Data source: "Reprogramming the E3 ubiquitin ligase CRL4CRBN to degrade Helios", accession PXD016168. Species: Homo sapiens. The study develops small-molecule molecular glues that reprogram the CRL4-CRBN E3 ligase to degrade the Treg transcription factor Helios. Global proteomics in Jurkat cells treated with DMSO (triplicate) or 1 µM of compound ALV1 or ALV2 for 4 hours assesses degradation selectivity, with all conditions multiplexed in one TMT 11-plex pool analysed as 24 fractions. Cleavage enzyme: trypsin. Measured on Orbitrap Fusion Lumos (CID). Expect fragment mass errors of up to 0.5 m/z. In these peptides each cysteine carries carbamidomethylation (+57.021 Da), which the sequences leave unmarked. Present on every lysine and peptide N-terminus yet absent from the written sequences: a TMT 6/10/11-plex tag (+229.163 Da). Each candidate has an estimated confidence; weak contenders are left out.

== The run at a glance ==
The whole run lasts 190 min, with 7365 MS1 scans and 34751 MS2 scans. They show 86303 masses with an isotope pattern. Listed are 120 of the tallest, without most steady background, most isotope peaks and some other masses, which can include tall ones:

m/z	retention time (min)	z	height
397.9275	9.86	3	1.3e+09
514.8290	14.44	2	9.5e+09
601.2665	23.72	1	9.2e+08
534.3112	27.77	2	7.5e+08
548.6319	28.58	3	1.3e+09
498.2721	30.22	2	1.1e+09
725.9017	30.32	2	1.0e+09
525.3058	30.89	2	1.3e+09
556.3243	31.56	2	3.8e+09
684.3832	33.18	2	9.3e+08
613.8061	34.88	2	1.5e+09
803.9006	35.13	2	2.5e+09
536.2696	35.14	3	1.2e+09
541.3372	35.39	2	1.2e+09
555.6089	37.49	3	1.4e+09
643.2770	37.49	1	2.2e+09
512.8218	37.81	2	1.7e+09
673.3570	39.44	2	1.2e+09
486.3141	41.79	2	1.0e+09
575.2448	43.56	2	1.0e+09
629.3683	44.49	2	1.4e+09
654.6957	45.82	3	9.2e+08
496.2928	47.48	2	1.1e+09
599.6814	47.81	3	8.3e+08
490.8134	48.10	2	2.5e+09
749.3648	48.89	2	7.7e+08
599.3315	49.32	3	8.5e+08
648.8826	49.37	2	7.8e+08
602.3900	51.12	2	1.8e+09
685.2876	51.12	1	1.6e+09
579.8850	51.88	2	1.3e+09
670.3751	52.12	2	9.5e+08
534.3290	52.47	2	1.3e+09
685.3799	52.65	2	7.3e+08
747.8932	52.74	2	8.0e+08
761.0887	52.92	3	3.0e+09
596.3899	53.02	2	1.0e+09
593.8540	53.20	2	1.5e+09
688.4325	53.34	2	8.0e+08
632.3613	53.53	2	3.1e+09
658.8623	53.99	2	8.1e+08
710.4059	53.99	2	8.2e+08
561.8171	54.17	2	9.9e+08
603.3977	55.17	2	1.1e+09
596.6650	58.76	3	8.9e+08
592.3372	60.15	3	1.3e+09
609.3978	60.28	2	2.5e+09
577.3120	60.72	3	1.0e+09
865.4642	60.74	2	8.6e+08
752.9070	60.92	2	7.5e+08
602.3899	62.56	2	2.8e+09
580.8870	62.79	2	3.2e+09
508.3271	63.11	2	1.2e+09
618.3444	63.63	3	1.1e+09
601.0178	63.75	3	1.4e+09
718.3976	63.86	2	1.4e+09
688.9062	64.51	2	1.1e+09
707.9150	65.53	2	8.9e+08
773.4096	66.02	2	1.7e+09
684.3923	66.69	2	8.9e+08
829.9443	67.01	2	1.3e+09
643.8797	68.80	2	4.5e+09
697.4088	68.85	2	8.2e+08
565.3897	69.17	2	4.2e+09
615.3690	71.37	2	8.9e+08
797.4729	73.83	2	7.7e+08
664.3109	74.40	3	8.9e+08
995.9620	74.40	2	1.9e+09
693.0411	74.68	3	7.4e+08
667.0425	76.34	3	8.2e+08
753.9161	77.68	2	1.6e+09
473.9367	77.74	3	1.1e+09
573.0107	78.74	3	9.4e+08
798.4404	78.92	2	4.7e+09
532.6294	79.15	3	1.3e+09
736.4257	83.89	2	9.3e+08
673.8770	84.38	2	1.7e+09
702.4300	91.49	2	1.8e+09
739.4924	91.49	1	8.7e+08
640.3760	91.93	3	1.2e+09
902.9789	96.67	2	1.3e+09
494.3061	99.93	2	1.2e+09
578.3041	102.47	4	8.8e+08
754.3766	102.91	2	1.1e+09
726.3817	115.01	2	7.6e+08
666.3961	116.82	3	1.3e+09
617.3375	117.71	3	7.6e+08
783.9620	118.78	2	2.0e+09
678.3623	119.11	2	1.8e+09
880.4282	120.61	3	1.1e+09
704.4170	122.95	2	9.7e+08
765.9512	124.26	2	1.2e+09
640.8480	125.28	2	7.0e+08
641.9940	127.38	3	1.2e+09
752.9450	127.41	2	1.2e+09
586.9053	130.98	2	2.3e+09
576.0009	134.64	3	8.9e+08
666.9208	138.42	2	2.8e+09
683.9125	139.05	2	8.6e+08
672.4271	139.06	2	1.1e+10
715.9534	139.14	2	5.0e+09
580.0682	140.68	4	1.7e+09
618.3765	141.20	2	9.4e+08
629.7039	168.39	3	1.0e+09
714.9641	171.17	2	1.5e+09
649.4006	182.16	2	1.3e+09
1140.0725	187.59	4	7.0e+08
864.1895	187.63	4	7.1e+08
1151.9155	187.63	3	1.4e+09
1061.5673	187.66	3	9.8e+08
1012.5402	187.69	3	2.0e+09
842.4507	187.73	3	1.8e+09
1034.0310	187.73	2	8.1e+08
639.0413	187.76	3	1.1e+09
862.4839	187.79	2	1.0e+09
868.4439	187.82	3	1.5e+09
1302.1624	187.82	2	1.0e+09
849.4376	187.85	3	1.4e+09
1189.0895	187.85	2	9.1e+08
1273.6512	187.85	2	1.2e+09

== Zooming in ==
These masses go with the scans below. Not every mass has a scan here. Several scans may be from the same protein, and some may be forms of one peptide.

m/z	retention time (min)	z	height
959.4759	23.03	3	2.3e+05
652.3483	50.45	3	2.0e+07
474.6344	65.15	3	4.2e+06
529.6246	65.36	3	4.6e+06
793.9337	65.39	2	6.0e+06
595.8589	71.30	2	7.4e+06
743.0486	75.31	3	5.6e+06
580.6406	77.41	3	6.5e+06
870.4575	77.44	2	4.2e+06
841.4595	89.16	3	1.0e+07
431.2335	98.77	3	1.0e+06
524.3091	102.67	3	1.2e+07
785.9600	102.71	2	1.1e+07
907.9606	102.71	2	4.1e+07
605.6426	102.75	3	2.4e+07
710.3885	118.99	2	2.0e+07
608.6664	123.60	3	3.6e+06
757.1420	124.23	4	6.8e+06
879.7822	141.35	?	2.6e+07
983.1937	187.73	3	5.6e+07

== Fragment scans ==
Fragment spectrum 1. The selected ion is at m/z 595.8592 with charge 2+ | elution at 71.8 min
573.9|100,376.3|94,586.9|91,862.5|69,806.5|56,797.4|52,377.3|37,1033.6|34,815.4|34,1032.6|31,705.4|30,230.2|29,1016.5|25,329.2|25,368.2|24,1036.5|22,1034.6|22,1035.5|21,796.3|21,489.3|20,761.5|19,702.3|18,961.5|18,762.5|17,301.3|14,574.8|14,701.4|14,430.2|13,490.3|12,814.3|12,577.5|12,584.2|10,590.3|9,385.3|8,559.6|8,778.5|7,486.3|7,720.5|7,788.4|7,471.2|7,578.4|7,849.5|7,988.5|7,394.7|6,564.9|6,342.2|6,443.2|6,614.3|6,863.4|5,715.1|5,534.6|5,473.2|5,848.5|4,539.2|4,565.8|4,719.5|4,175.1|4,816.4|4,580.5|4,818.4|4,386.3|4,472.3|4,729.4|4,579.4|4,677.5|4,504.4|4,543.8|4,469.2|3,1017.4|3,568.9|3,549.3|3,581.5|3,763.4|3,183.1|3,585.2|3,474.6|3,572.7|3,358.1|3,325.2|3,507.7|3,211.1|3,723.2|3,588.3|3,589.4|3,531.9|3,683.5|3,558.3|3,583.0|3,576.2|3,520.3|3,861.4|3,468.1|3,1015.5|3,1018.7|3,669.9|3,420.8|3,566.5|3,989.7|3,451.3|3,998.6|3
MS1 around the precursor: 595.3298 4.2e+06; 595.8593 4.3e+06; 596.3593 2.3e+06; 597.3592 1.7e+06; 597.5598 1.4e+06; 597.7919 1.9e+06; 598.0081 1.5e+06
Peak annotations: prec-H2O++ at 586.9, y7 at 862.5, b5 at 806.5, b4 at 705.4, b7 at 1016.5, b1 at 329.2, y3-NH3 at 368.2, y6 at 761.5, a1 at 301.3, b2 at 430.2, b3 at 577.5, y3 at 385.3, y4 at 486.3, b5-H2O at 788.4, y5 at 614.3, y7 iso1 at 863.4, y1 at 175.1, b7 iso1 at 1017.4, b7-H2O at 998.6
Matches: {"VTFQTPLR": 0.99}

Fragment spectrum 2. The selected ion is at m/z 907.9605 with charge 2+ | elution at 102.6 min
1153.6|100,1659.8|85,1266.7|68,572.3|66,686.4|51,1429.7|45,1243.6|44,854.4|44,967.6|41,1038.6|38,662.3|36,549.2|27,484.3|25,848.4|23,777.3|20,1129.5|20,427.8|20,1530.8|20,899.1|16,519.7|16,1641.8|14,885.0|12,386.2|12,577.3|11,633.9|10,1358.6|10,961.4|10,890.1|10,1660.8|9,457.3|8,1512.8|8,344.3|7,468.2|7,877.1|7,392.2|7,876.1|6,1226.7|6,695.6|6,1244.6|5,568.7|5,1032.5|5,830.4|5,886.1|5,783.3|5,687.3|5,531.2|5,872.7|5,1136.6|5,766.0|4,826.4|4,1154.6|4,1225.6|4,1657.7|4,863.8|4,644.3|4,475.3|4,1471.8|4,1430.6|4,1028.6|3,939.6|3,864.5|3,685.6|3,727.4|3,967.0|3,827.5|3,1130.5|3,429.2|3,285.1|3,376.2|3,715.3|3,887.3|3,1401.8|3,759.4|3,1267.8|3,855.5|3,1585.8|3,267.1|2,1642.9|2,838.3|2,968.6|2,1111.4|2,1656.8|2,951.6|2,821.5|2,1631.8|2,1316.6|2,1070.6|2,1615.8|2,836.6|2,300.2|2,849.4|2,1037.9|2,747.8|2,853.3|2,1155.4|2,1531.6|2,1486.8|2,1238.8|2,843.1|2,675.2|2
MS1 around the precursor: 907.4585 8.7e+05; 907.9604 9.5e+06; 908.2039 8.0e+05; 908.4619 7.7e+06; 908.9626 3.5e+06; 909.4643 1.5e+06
Peak annotations: b9 at 1153.6, b13 at 1659.8, b10 at 1266.7, b3 at 572.3, b4 at 686.4, b11 at 1429.7, y11 at 1243.6, b6 at 854.4, b7 at 967.6, b8 at 1038.6, y5 at 662.3, y4 at 549.2, y7 at 848.4, y6 at 777.3, y10 at 1129.5, b12 at 1530.8, prec-H2O++ at 899.1, b13-H2O at 1641.8, y3 at 386.2, y12 at 1358.6, y8 at 961.4, b13 iso1 at 1660.8, b2 at 457.3, b12-H2O at 1512.8, b1 at 344.3, y11 iso1 at 1244.6, y9 at 1032.5, y7-H2O at 830.4, b5 at 783.3, b4 iso1 at 687.3, y4-H2O at 531.2, b9-NH3 at 1136.6, a6 at 826.4, b9 iso1 at 1154.6, y11-H2O at 1225.6, y5-H2O at 644.3, y13 at 1471.8, b11 iso1 at 1430.6, y10 iso1 at 1130.5, a2 at 429.2, y2 at 285.1, a11 at 1401.8, y6-H2O at 759.4, b10 iso1 at 1267.8, b6 iso1 at 855.5, y2-H2O at 267.1, b7 iso1 at 968.6, b6-H2O at 836.6, y7 iso1 at 849.4, b12 iso1 at 1531.6
Matches: {"NIDNPALADIYTEH": 0.99}

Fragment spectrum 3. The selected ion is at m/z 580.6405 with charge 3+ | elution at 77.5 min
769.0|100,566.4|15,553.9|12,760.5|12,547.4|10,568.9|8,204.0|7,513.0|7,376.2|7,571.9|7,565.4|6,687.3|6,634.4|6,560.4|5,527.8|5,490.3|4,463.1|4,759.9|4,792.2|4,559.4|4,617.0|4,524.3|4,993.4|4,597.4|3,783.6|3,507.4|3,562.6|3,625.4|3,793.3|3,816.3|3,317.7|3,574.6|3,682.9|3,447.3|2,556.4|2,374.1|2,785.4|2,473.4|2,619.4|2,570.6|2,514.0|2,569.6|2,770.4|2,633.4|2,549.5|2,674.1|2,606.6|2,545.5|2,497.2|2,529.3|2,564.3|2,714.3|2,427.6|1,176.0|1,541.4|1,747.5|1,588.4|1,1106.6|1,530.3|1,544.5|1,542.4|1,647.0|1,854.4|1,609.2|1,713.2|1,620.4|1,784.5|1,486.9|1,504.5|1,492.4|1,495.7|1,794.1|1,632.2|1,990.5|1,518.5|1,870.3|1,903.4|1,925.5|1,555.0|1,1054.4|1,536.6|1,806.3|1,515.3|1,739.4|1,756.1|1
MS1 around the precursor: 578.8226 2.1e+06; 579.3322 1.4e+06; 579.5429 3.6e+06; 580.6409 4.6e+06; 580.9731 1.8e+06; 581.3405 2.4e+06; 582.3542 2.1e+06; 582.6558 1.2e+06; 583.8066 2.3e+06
Peak annotations: y1 at 376.2, a3 at 559.4, y6 at 993.4
Matches: {"M(ox)IPCGWLM(ox)NK": 0.90}

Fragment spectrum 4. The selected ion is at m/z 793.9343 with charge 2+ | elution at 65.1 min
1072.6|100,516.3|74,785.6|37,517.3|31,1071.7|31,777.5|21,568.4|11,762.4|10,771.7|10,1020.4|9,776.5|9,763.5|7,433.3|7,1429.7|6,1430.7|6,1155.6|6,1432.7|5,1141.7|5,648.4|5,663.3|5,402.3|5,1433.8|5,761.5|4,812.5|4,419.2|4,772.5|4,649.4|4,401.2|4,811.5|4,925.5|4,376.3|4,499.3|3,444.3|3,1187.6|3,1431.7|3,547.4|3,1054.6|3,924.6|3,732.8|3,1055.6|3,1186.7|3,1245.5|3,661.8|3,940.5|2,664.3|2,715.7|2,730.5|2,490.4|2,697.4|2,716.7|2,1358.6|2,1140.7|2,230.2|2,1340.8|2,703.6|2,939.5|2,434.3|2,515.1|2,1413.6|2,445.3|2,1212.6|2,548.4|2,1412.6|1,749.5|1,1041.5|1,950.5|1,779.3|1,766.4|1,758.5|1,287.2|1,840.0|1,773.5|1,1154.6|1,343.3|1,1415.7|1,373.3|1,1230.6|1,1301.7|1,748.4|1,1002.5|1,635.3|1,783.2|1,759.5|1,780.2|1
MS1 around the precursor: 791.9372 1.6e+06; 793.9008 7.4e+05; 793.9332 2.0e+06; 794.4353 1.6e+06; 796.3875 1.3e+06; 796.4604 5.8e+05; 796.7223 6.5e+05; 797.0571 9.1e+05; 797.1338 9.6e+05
Peak annotations: b3 at 516.3, b3 iso1 at 517.3, y7 at 1071.7, b5 at 776.5, y2 at 433.3, y4 at 648.4, b4 at 663.3, b2 at 401.2, y5 at 811.5, y1 at 376.3, b3-NH3 at 499.3, y3 at 547.4, y7-NH3 at 1054.6, y6 at 924.6, y8 at 1186.7, b4 iso1 at 664.3, b6 at 939.5, y2 iso1 at 434.3, y3 iso1 at 548.4, b8 at 1154.6
Matches: {"GNN(deam)FLYTNGK": 0.95}

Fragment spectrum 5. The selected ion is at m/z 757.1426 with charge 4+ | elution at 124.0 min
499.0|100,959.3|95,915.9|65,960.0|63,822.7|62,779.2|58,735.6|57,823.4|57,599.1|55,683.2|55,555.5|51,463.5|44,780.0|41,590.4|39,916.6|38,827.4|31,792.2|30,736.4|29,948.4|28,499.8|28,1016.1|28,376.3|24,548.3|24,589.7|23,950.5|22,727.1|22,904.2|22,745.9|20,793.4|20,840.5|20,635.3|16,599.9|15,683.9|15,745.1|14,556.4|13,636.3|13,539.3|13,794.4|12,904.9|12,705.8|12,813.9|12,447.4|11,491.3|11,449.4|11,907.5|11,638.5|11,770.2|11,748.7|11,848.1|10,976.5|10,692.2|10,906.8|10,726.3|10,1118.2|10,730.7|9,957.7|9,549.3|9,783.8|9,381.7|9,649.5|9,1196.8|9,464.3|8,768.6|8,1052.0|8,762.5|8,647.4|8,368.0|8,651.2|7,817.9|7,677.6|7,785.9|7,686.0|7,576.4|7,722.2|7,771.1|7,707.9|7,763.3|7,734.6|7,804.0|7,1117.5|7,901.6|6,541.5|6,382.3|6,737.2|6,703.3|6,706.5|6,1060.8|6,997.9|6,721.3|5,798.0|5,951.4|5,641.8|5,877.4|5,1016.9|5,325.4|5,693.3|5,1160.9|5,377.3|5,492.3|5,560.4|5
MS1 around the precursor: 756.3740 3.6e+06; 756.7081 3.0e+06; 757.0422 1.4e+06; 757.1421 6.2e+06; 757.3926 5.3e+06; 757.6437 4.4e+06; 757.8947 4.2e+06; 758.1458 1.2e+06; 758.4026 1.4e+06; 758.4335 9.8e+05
Peak annotations: b8++ at 499.0, y16++ at 959.3, y15++ at 915.9, y14++ at 822.7, y13++ at 779.2, b12++ at 735.6, b10++ at 599.1, b9++ at 555.5, b7++ at 463.5, y1 at 376.3, y3 at 548.3, y4 at 635.3, y2 at 491.3, b7-H2O at 907.5, b11++ at 692.2, y12++ at 730.7, y3 iso1 at 549.3, b13++ at 783.8, b6++ at 381.7, b5 at 649.5, b6 at 762.5, y1 iso1 at 377.3, y2 iso1 at 492.3
Matches: {"AHD(-h2o)GGIYAISWSPDSTHLLSASGDK": 0.80}

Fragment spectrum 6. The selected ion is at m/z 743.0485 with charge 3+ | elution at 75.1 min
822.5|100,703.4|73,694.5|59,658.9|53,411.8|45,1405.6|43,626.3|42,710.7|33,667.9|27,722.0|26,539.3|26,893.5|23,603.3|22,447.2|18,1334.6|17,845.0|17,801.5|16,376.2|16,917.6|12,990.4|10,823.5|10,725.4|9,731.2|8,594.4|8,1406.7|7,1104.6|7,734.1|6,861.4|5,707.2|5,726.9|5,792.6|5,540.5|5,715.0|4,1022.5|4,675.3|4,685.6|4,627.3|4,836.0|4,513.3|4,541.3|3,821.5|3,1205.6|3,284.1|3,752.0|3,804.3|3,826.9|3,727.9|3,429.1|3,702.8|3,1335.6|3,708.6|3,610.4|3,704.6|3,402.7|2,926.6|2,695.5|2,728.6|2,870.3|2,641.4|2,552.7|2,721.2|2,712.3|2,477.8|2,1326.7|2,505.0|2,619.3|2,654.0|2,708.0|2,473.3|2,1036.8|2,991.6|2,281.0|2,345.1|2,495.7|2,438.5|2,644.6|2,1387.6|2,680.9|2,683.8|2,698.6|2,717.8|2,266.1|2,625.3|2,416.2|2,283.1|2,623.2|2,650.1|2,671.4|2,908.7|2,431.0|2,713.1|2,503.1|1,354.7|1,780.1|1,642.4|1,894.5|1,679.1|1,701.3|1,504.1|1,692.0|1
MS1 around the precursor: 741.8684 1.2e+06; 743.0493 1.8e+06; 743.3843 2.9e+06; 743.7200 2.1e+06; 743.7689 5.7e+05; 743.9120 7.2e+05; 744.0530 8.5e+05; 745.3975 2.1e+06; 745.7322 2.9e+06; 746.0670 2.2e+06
Peak annotations: y5 at 822.5, b10++ at 703.4, b10-H2O++ at 694.5, b9-H2O++ at 658.9, y5++ at 411.8, b10 at 1405.6, y3 at 626.3, b9++ at 667.9, y2 at 539.3, y6 at 893.5, b8++ at 603.3, y6++ at 447.2, b9 at 1334.6, b13++ at 845.0, b12++ at 801.5, y1 at 376.2, b14-H2O++ at 917.6, b6 at 990.4, y5 iso1 at 823.5, y4 at 725.4, b8-H2O++ at 594.4, b10 iso1 at 1406.7, b7 at 1104.6, b5 at 861.4, y2 iso1 at 540.5, y7 at 1022.5, y3 iso1 at 627.3, b8 at 1205.6, b9 iso1 at 1335.6, b14++ at 926.6, b7++ at 552.7, y9++ at 619.3, y6 iso1 at 894.5
Matches: {"TESQWENTEAPVSYK": 0.99}

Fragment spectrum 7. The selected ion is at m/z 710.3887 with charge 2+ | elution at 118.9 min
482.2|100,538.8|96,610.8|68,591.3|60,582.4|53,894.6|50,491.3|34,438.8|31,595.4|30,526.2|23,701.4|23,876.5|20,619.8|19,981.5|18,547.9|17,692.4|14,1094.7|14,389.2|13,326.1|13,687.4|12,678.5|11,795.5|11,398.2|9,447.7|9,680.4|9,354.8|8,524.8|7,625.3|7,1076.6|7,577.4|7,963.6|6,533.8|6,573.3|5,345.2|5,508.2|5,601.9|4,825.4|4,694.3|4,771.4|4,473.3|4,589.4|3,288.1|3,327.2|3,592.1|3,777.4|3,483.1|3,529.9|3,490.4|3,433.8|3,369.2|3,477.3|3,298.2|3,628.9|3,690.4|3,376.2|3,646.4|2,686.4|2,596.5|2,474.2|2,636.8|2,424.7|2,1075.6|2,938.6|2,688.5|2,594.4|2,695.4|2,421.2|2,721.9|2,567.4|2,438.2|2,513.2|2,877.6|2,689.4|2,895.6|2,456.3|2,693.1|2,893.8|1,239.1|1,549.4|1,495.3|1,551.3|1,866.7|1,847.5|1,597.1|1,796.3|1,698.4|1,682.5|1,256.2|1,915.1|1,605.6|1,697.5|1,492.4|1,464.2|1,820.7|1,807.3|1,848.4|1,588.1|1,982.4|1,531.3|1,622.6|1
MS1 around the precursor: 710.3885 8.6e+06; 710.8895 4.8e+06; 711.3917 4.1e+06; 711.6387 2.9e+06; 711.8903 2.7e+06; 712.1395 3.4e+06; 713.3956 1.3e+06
Peak annotations: b2 at 482.2, b9++ at 591.3, b6 at 894.6, b7++ at 491.3, b3 at 595.4, y5 at 526.2, prec-H2O++ at 701.4, b6-H2O at 876.5, b10++ at 619.8, b7 at 981.5, b8++ at 547.9, b8 at 1094.7, y3 at 326.1, b5 at 795.5, b5++ at 398.2, b6++ at 447.7, a4 at 680.4, y6 at 625.3, b8-H2O at 1076.6, b3-H2O at 577.4, b7-H2O at 963.6, b1 at 345.2, y5-H2O at 508.2, y8 at 825.4, y7-H2O at 694.3, b5-H2O at 777.4, b2 iso1 at 483.1, b4-H2O at 690.4, b3 iso1 at 596.5, y10 at 1075.6, y9 at 938.6, y7-H2O iso1 at 695.4, b6-H2O iso1 at 877.6, b6 iso1 at 895.6, b5 iso1 at 796.3, b7 iso1 at 982.4
Matches: {"DHLLSVSLSGY": 0.99}

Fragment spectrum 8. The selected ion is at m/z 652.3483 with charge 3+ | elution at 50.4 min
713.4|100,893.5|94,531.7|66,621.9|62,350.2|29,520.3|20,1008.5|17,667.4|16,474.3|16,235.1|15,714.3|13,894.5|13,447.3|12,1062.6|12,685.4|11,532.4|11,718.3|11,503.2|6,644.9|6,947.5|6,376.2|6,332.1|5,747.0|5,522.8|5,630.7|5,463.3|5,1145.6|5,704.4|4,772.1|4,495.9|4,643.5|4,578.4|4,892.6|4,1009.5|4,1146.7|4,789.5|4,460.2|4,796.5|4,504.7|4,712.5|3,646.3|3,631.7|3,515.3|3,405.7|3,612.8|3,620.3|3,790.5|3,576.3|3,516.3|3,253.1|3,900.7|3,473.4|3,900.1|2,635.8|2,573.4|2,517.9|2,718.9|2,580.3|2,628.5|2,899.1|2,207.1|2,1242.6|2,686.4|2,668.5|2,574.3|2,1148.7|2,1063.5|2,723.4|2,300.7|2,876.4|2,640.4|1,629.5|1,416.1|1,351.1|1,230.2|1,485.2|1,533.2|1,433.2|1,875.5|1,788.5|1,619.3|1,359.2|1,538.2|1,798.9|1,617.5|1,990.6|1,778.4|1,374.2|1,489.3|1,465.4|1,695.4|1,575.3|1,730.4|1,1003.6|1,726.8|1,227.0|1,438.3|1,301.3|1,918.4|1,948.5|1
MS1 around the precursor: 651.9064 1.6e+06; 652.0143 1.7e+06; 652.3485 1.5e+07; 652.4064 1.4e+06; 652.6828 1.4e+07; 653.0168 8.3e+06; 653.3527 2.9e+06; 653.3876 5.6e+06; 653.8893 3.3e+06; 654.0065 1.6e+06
Peak annotations: b5 at 713.4, y6 at 893.5, b8++ at 531.7, y9++ at 621.9, y3 at 520.3, y7 at 1008.5, y4 at 667.4, b7++ at 474.3, b5 iso1 at 714.3, y6 iso1 at 894.5, b8 at 1062.6, a5 at 685.4, b3 at 503.2, b10++ at 644.9, b7 at 947.5, y1 at 376.2, b12++ at 747.0, y2 at 463.3, y8 at 1145.6, y7 iso1 at 1009.5, y8 iso1 at 1146.7, y5 at 796.5, y7++ at 504.7, b10-H2O++ at 635.8, y8++ at 573.4, b9++ at 580.3, y4 iso1 at 668.5, b8 iso1 at 1063.5, b7 iso1 at 948.5
Matches: {"EGSPIPHDPEFGSK": 0.99}

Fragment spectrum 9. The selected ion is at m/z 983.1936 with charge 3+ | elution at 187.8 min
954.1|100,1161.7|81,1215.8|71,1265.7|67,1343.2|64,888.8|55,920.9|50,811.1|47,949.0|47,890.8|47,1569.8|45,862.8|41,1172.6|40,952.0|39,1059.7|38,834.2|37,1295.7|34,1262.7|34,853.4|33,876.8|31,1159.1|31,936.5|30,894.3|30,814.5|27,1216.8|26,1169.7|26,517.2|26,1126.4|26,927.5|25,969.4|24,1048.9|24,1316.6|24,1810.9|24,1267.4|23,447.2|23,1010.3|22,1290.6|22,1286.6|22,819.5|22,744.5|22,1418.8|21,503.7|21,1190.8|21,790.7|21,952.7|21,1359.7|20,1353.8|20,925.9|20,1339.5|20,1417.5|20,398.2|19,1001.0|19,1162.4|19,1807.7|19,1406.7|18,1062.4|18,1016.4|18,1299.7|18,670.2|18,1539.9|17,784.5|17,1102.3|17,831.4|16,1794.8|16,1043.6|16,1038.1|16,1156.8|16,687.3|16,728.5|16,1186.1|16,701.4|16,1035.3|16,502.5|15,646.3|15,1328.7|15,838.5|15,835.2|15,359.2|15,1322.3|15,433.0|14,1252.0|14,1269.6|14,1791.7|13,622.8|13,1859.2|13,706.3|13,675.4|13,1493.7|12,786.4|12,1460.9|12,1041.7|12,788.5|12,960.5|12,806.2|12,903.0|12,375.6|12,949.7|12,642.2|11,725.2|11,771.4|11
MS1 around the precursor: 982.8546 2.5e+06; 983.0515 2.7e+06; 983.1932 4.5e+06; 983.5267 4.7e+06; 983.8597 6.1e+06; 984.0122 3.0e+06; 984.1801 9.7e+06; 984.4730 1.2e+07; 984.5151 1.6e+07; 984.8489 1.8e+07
Peak annotations: nothing assigned
Matches: no confident match

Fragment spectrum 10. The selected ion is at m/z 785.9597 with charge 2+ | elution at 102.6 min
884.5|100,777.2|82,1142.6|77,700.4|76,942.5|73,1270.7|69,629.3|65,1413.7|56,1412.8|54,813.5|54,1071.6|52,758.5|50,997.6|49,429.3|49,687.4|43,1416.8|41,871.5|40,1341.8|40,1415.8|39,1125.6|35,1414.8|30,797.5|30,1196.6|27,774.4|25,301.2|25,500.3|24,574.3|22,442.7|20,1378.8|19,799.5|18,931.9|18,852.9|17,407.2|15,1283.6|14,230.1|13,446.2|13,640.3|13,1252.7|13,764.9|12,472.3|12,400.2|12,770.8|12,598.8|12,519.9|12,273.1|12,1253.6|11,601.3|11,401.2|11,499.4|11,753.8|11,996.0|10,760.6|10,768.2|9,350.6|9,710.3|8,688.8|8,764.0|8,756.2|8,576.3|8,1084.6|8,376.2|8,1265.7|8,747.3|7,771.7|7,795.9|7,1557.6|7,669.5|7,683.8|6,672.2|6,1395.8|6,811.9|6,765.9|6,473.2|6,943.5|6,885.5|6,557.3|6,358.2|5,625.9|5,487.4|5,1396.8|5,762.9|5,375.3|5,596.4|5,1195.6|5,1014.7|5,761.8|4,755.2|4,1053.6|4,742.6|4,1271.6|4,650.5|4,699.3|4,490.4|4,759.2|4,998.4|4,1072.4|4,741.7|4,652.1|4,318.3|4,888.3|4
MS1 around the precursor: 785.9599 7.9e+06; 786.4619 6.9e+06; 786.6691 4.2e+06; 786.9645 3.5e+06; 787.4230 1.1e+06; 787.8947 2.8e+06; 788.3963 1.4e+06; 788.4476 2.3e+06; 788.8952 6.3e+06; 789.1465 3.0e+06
Peak annotations: b7 at 884.5, prec-H2O++ at 777.2, y11 at 1142.6, b5 at 700.4, y9 at 942.5, y12 at 1270.7, b4 at 629.3, b6 at 813.5, y10 at 1071.6, y7 at 758.5, b8 at 997.6, b2 at 429.3, y6 at 687.4, y8 at 871.5, b9 at 1125.6, b10 at 1196.6, b1 at 301.2, b3 at 500.3, y5 at 574.3, b12-H2O at 1378.8, b11 at 1283.6, y4 at 446.2, y12-H2O at 1252.7, a3 at 472.3, a1 at 273.1, y12-H2O iso1 at 1253.6, a4 at 601.3, b11-H2O at 1265.7, y6-H2O at 669.5, y9 iso1 at 943.5, b7 iso1 at 885.5, y5-NH3 at 557.3, y3-NH3 at 358.2, b12 at 1396.8, y3 at 375.3, y10-H2O at 1053.6, y12 iso1 at 1271.6, b8 iso1 at 998.4, y10 iso1 at 1072.4
Matches: {"AQAEALALQASLR": 0.99}

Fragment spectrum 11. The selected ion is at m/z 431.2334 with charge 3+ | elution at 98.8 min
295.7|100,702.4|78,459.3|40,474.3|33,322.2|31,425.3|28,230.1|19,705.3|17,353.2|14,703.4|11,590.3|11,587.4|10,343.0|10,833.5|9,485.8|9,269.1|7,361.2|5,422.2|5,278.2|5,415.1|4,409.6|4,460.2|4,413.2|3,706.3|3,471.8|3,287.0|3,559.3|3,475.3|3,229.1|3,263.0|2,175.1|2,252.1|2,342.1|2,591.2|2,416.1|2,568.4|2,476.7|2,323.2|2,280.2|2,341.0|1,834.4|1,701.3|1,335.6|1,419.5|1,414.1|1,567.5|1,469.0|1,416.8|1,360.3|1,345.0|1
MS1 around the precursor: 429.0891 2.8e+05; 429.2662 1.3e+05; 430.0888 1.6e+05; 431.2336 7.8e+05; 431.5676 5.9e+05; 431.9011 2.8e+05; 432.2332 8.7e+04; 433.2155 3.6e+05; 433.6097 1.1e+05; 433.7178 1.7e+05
Peak annotations: y4++ at 295.7, b4 at 702.4, y3 at 459.3, b2 at 474.3, y2 at 322.2, prec-H2O+++ at 425.3, y5 at 705.3, y5++ at 353.2, b4 iso1 at 703.4, y4 at 590.3, b3 at 587.4, b5 at 833.5, b6++ at 485.8, b1 at 361.2, y6++ at 409.6, y3 iso1 at 460.2, y5 iso1 at 706.3, b2 iso1 at 475.3, y1 at 175.1, y4 iso1 at 591.2, b5 iso1 at 834.4
Matches: {"MLIDMHFR": 0.99}

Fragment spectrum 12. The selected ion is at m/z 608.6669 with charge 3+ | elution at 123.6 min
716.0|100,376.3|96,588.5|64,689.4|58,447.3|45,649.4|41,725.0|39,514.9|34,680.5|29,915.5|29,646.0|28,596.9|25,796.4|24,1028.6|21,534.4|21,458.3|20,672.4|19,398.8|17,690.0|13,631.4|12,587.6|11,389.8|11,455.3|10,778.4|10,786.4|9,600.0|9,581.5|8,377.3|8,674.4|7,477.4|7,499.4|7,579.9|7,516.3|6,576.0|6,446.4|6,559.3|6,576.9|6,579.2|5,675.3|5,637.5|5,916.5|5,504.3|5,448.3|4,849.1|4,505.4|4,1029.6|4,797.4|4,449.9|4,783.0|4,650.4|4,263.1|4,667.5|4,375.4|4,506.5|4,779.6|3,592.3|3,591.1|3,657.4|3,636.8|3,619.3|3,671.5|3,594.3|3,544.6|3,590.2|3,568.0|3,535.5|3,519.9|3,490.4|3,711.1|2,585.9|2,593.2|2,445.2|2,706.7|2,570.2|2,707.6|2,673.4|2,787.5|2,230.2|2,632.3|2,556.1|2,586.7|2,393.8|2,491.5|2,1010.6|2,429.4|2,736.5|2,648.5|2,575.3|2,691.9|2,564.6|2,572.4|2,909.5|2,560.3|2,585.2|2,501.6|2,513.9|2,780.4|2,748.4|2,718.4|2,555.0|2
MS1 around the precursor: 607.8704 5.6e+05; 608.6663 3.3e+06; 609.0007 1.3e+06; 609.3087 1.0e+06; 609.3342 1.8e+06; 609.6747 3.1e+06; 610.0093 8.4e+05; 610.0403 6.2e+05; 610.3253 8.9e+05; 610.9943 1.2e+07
Peak annotations: b11-H2O++ at 716.0, y1 at 376.3, b8++ at 588.5, b10++ at 689.4, y2 at 447.3, y4 at 649.4, b11++ at 725.0, b7++ at 514.9, b10-H2O++ at 680.5, b6 at 915.5, b9++ at 646.0, y5 at 796.4, b7 at 1028.6, y3 at 534.4, b6++ at 458.3, b4 at 672.4, y5++ at 398.8, y10++ at 690.0, y4-H2O at 631.4, y6++ at 455.3, y5-H2O at 778.4, b5 at 786.4, y1 iso1 at 377.3, b3 at 559.3, b6 iso1 at 916.5, y2 iso1 at 448.3, b7 iso1 at 1029.6, y5 iso1 at 797.4, y4 iso1 at 650.4, y5-H2O iso1 at 779.6, y3 iso1 at 535.5, y7++ at 519.9, b4 iso1 at 673.4, b5 iso1 at 787.5, y4-H2O iso1 at 632.3, b7-H2O at 1010.6, y6 at 909.5, b3 iso1 at 560.3
Matches: {"SELLNELM(ox)DSAK": 0.99}

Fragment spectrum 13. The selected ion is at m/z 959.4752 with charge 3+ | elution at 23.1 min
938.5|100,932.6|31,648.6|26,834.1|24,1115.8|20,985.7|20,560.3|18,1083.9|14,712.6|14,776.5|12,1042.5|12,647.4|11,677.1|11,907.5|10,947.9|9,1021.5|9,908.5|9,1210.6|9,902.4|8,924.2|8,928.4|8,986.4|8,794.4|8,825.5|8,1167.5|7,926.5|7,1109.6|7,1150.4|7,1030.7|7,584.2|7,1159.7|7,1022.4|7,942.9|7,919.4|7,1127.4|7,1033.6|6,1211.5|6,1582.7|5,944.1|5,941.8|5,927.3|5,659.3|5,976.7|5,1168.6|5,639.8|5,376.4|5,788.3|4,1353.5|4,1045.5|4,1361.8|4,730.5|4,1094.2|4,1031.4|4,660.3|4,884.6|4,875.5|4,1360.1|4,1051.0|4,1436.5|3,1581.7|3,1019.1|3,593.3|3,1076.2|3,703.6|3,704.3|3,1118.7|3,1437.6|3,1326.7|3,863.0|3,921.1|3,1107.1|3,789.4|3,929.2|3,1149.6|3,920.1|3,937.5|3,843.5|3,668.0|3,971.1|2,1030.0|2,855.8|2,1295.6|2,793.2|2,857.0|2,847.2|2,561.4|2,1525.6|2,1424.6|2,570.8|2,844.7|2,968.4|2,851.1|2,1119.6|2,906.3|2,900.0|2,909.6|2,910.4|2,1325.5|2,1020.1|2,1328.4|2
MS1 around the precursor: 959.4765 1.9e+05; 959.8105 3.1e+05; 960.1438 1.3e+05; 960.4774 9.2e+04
Peak annotations: b9++ at 648.6, b13++ at 834.1, b18++ at 1115.8, b16++ at 985.7, y3 at 560.3, b11++ at 712.6, b12++ at 776.5, y4 at 647.4, b10++ at 677.1, y6 at 907.5, y9 at 1210.6, b6 at 902.4, y15++ at 924.2, y5 at 794.4, b8 at 1167.5, y9 iso1 at 1211.5, b8 iso1 at 1168.6, y1 at 376.4, y13 at 1581.7, b8-H2O at 1149.6, b9 at 1295.6, y3 iso1 at 561.4, y10 at 1325.5
Matches: {"STQIENQHQGAQDTSDLM(ox)SPSK": 0.99}

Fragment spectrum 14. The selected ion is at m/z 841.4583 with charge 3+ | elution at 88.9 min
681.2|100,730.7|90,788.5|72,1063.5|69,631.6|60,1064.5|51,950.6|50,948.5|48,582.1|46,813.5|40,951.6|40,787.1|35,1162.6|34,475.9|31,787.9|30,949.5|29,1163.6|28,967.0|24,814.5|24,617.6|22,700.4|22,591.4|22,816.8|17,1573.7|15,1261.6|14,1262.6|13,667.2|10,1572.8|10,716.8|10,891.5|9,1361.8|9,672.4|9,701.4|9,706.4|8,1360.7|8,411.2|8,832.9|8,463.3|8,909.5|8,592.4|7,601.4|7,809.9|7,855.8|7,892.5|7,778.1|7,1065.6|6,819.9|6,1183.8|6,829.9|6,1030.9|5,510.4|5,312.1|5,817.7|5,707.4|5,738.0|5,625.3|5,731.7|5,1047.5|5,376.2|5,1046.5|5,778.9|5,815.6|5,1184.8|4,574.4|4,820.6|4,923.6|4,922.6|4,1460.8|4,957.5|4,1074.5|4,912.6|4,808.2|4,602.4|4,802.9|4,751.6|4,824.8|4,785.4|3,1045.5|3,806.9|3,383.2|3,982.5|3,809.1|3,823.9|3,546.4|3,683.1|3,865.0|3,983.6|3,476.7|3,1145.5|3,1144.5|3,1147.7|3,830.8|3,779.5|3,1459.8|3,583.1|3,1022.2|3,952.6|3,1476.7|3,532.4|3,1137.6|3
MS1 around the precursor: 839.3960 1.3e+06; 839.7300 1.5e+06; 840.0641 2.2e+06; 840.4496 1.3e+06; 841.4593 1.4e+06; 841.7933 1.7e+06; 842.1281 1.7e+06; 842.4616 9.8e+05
Peak annotations: b11++ or y11++ at 681.2, b12++ at 730.7, y8 at 1063.5, y10++ or b10++ at 631.6, y8 iso1 at 1064.5, b7 at 950.6, y7 at 948.5, b9++ or y9++ at 582.1, b6 at 813.5, y13++ at 787.1, b9 or y9 at 1162.6, b7++ at 475.9, b13++ at 787.9, y7 iso1 at 949.5, b17++ at 967.0, b6 iso1 at 814.5, b5 at 700.4, y3 at 591.4, b14++ at 816.8, y10 or b10 at 1261.6, y13 at 1572.8, y6 at 891.5, b5 iso1 at 701.4, y4 at 706.4, y11 at 1360.7, y2 at 463.3, y3 iso1 at 592.4, b4 at 601.4, y6 iso1 at 892.5, y4 iso1 at 707.4, y1 at 376.2, y8-NH3 at 1046.5, y3-NH3 at 574.4, a7 at 922.6, b4 iso1 at 602.4, b12 at 1459.8
Matches: {"SLGNVIHPDVVVN(deam)GGQDQSK": 0.99}

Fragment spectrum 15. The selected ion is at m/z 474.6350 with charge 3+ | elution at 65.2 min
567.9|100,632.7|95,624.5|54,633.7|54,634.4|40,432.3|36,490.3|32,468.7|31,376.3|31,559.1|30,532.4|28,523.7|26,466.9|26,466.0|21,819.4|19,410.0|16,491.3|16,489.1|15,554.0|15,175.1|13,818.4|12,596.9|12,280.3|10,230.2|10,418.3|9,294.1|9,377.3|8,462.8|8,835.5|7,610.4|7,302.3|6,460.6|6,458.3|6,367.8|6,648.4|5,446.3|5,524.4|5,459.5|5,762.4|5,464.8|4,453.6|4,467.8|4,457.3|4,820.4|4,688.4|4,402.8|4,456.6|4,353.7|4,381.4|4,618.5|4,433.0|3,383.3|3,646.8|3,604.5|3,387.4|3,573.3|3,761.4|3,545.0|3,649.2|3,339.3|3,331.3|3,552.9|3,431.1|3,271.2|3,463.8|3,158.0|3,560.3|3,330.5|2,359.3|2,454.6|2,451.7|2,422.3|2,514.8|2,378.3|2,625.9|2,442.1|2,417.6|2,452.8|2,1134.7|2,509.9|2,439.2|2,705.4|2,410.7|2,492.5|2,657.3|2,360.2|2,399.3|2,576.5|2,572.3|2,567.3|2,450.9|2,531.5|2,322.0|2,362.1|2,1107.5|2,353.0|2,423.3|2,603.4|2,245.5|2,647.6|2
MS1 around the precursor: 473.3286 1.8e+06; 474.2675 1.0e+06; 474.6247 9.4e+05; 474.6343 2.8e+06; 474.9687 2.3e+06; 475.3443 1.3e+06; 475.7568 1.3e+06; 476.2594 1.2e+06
Peak annotations: b2 at 490.3, prec-H2O+++ at 468.7, y1 at 376.3, b7++ or y7++ at 523.7, y6++ at 466.9, y5++ or b5++ at 410.0, y2 at 489.1, y5 or b5 at 818.4, y4 at 705.4
Matches: {"FINITDIK": 0.90}

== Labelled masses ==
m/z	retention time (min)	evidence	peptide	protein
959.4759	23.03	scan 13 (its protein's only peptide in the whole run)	STQIENQHQGAQDTSDLM(ox)SPSK	INTS10 (rests on one peptide)
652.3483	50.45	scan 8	EGSPIPHDPEFGSK	FOXK1
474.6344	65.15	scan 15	FINITDIK	IARS2
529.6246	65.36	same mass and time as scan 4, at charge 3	GNN(deam)FLYTNGK	WDR1
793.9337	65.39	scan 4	GNN(deam)FLYTNGK	WDR1
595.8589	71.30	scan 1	VTFQTPLR	TACC3
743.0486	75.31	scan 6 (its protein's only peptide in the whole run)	TESQWENTEAPVSYK	ZKSCAN4 (rests on one peptide)
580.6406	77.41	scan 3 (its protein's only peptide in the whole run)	M(ox)IPCGWLM(ox)NK	TNIP3 (rests on one peptide)
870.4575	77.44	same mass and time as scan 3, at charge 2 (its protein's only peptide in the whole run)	M(ox)IPCGWLM(ox)NK	TNIP3 (rests on one peptide)
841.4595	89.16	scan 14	SLGNVIHPDVVVN(deam)GGQDQSK	IARS2
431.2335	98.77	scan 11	MLIDMHFR	FMR1
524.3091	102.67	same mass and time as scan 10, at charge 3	AQAEALALQASLR	TACC3
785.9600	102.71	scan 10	AQAEALALQASLR	TACC3
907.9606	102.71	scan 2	NIDNPALADIYTEH	WDR1
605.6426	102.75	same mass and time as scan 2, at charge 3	NIDNPALADIYTEH	WDR1
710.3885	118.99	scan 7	DHLLSVSLSGY	WDR1
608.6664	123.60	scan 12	SELLNELM(ox)DSAK	PTCD3
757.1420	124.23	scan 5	AHD(-h2o)GGIYAISWSPDSTHLLSASGDK (uncertain)	WDR1, if the peptide is right
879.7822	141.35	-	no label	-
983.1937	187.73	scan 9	no label	-

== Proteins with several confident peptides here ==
- Scans 1 and 10: 2 peptides of Transforming acidic coiled-coil-containing protein 3 (TACC3, Q9Y6A5). These scans cover residues 55-62 and 789-801 of its 838 residues.
- Scans 2, 4 and 7: 3 peptides of WD repeat-containing protein 1 (WDR1, O75083). These scans cover residues 29-38, 44-57 and 290-300 of its 606 residues. Scan 5 may belong here too.
- Scans 14 and 15: 2 peptides of Isoleucine--tRNA ligase, mitochondrial (IARS2, Q9NSE4). These scans cover residues 482-489 and 668-687 of its 1012 residues.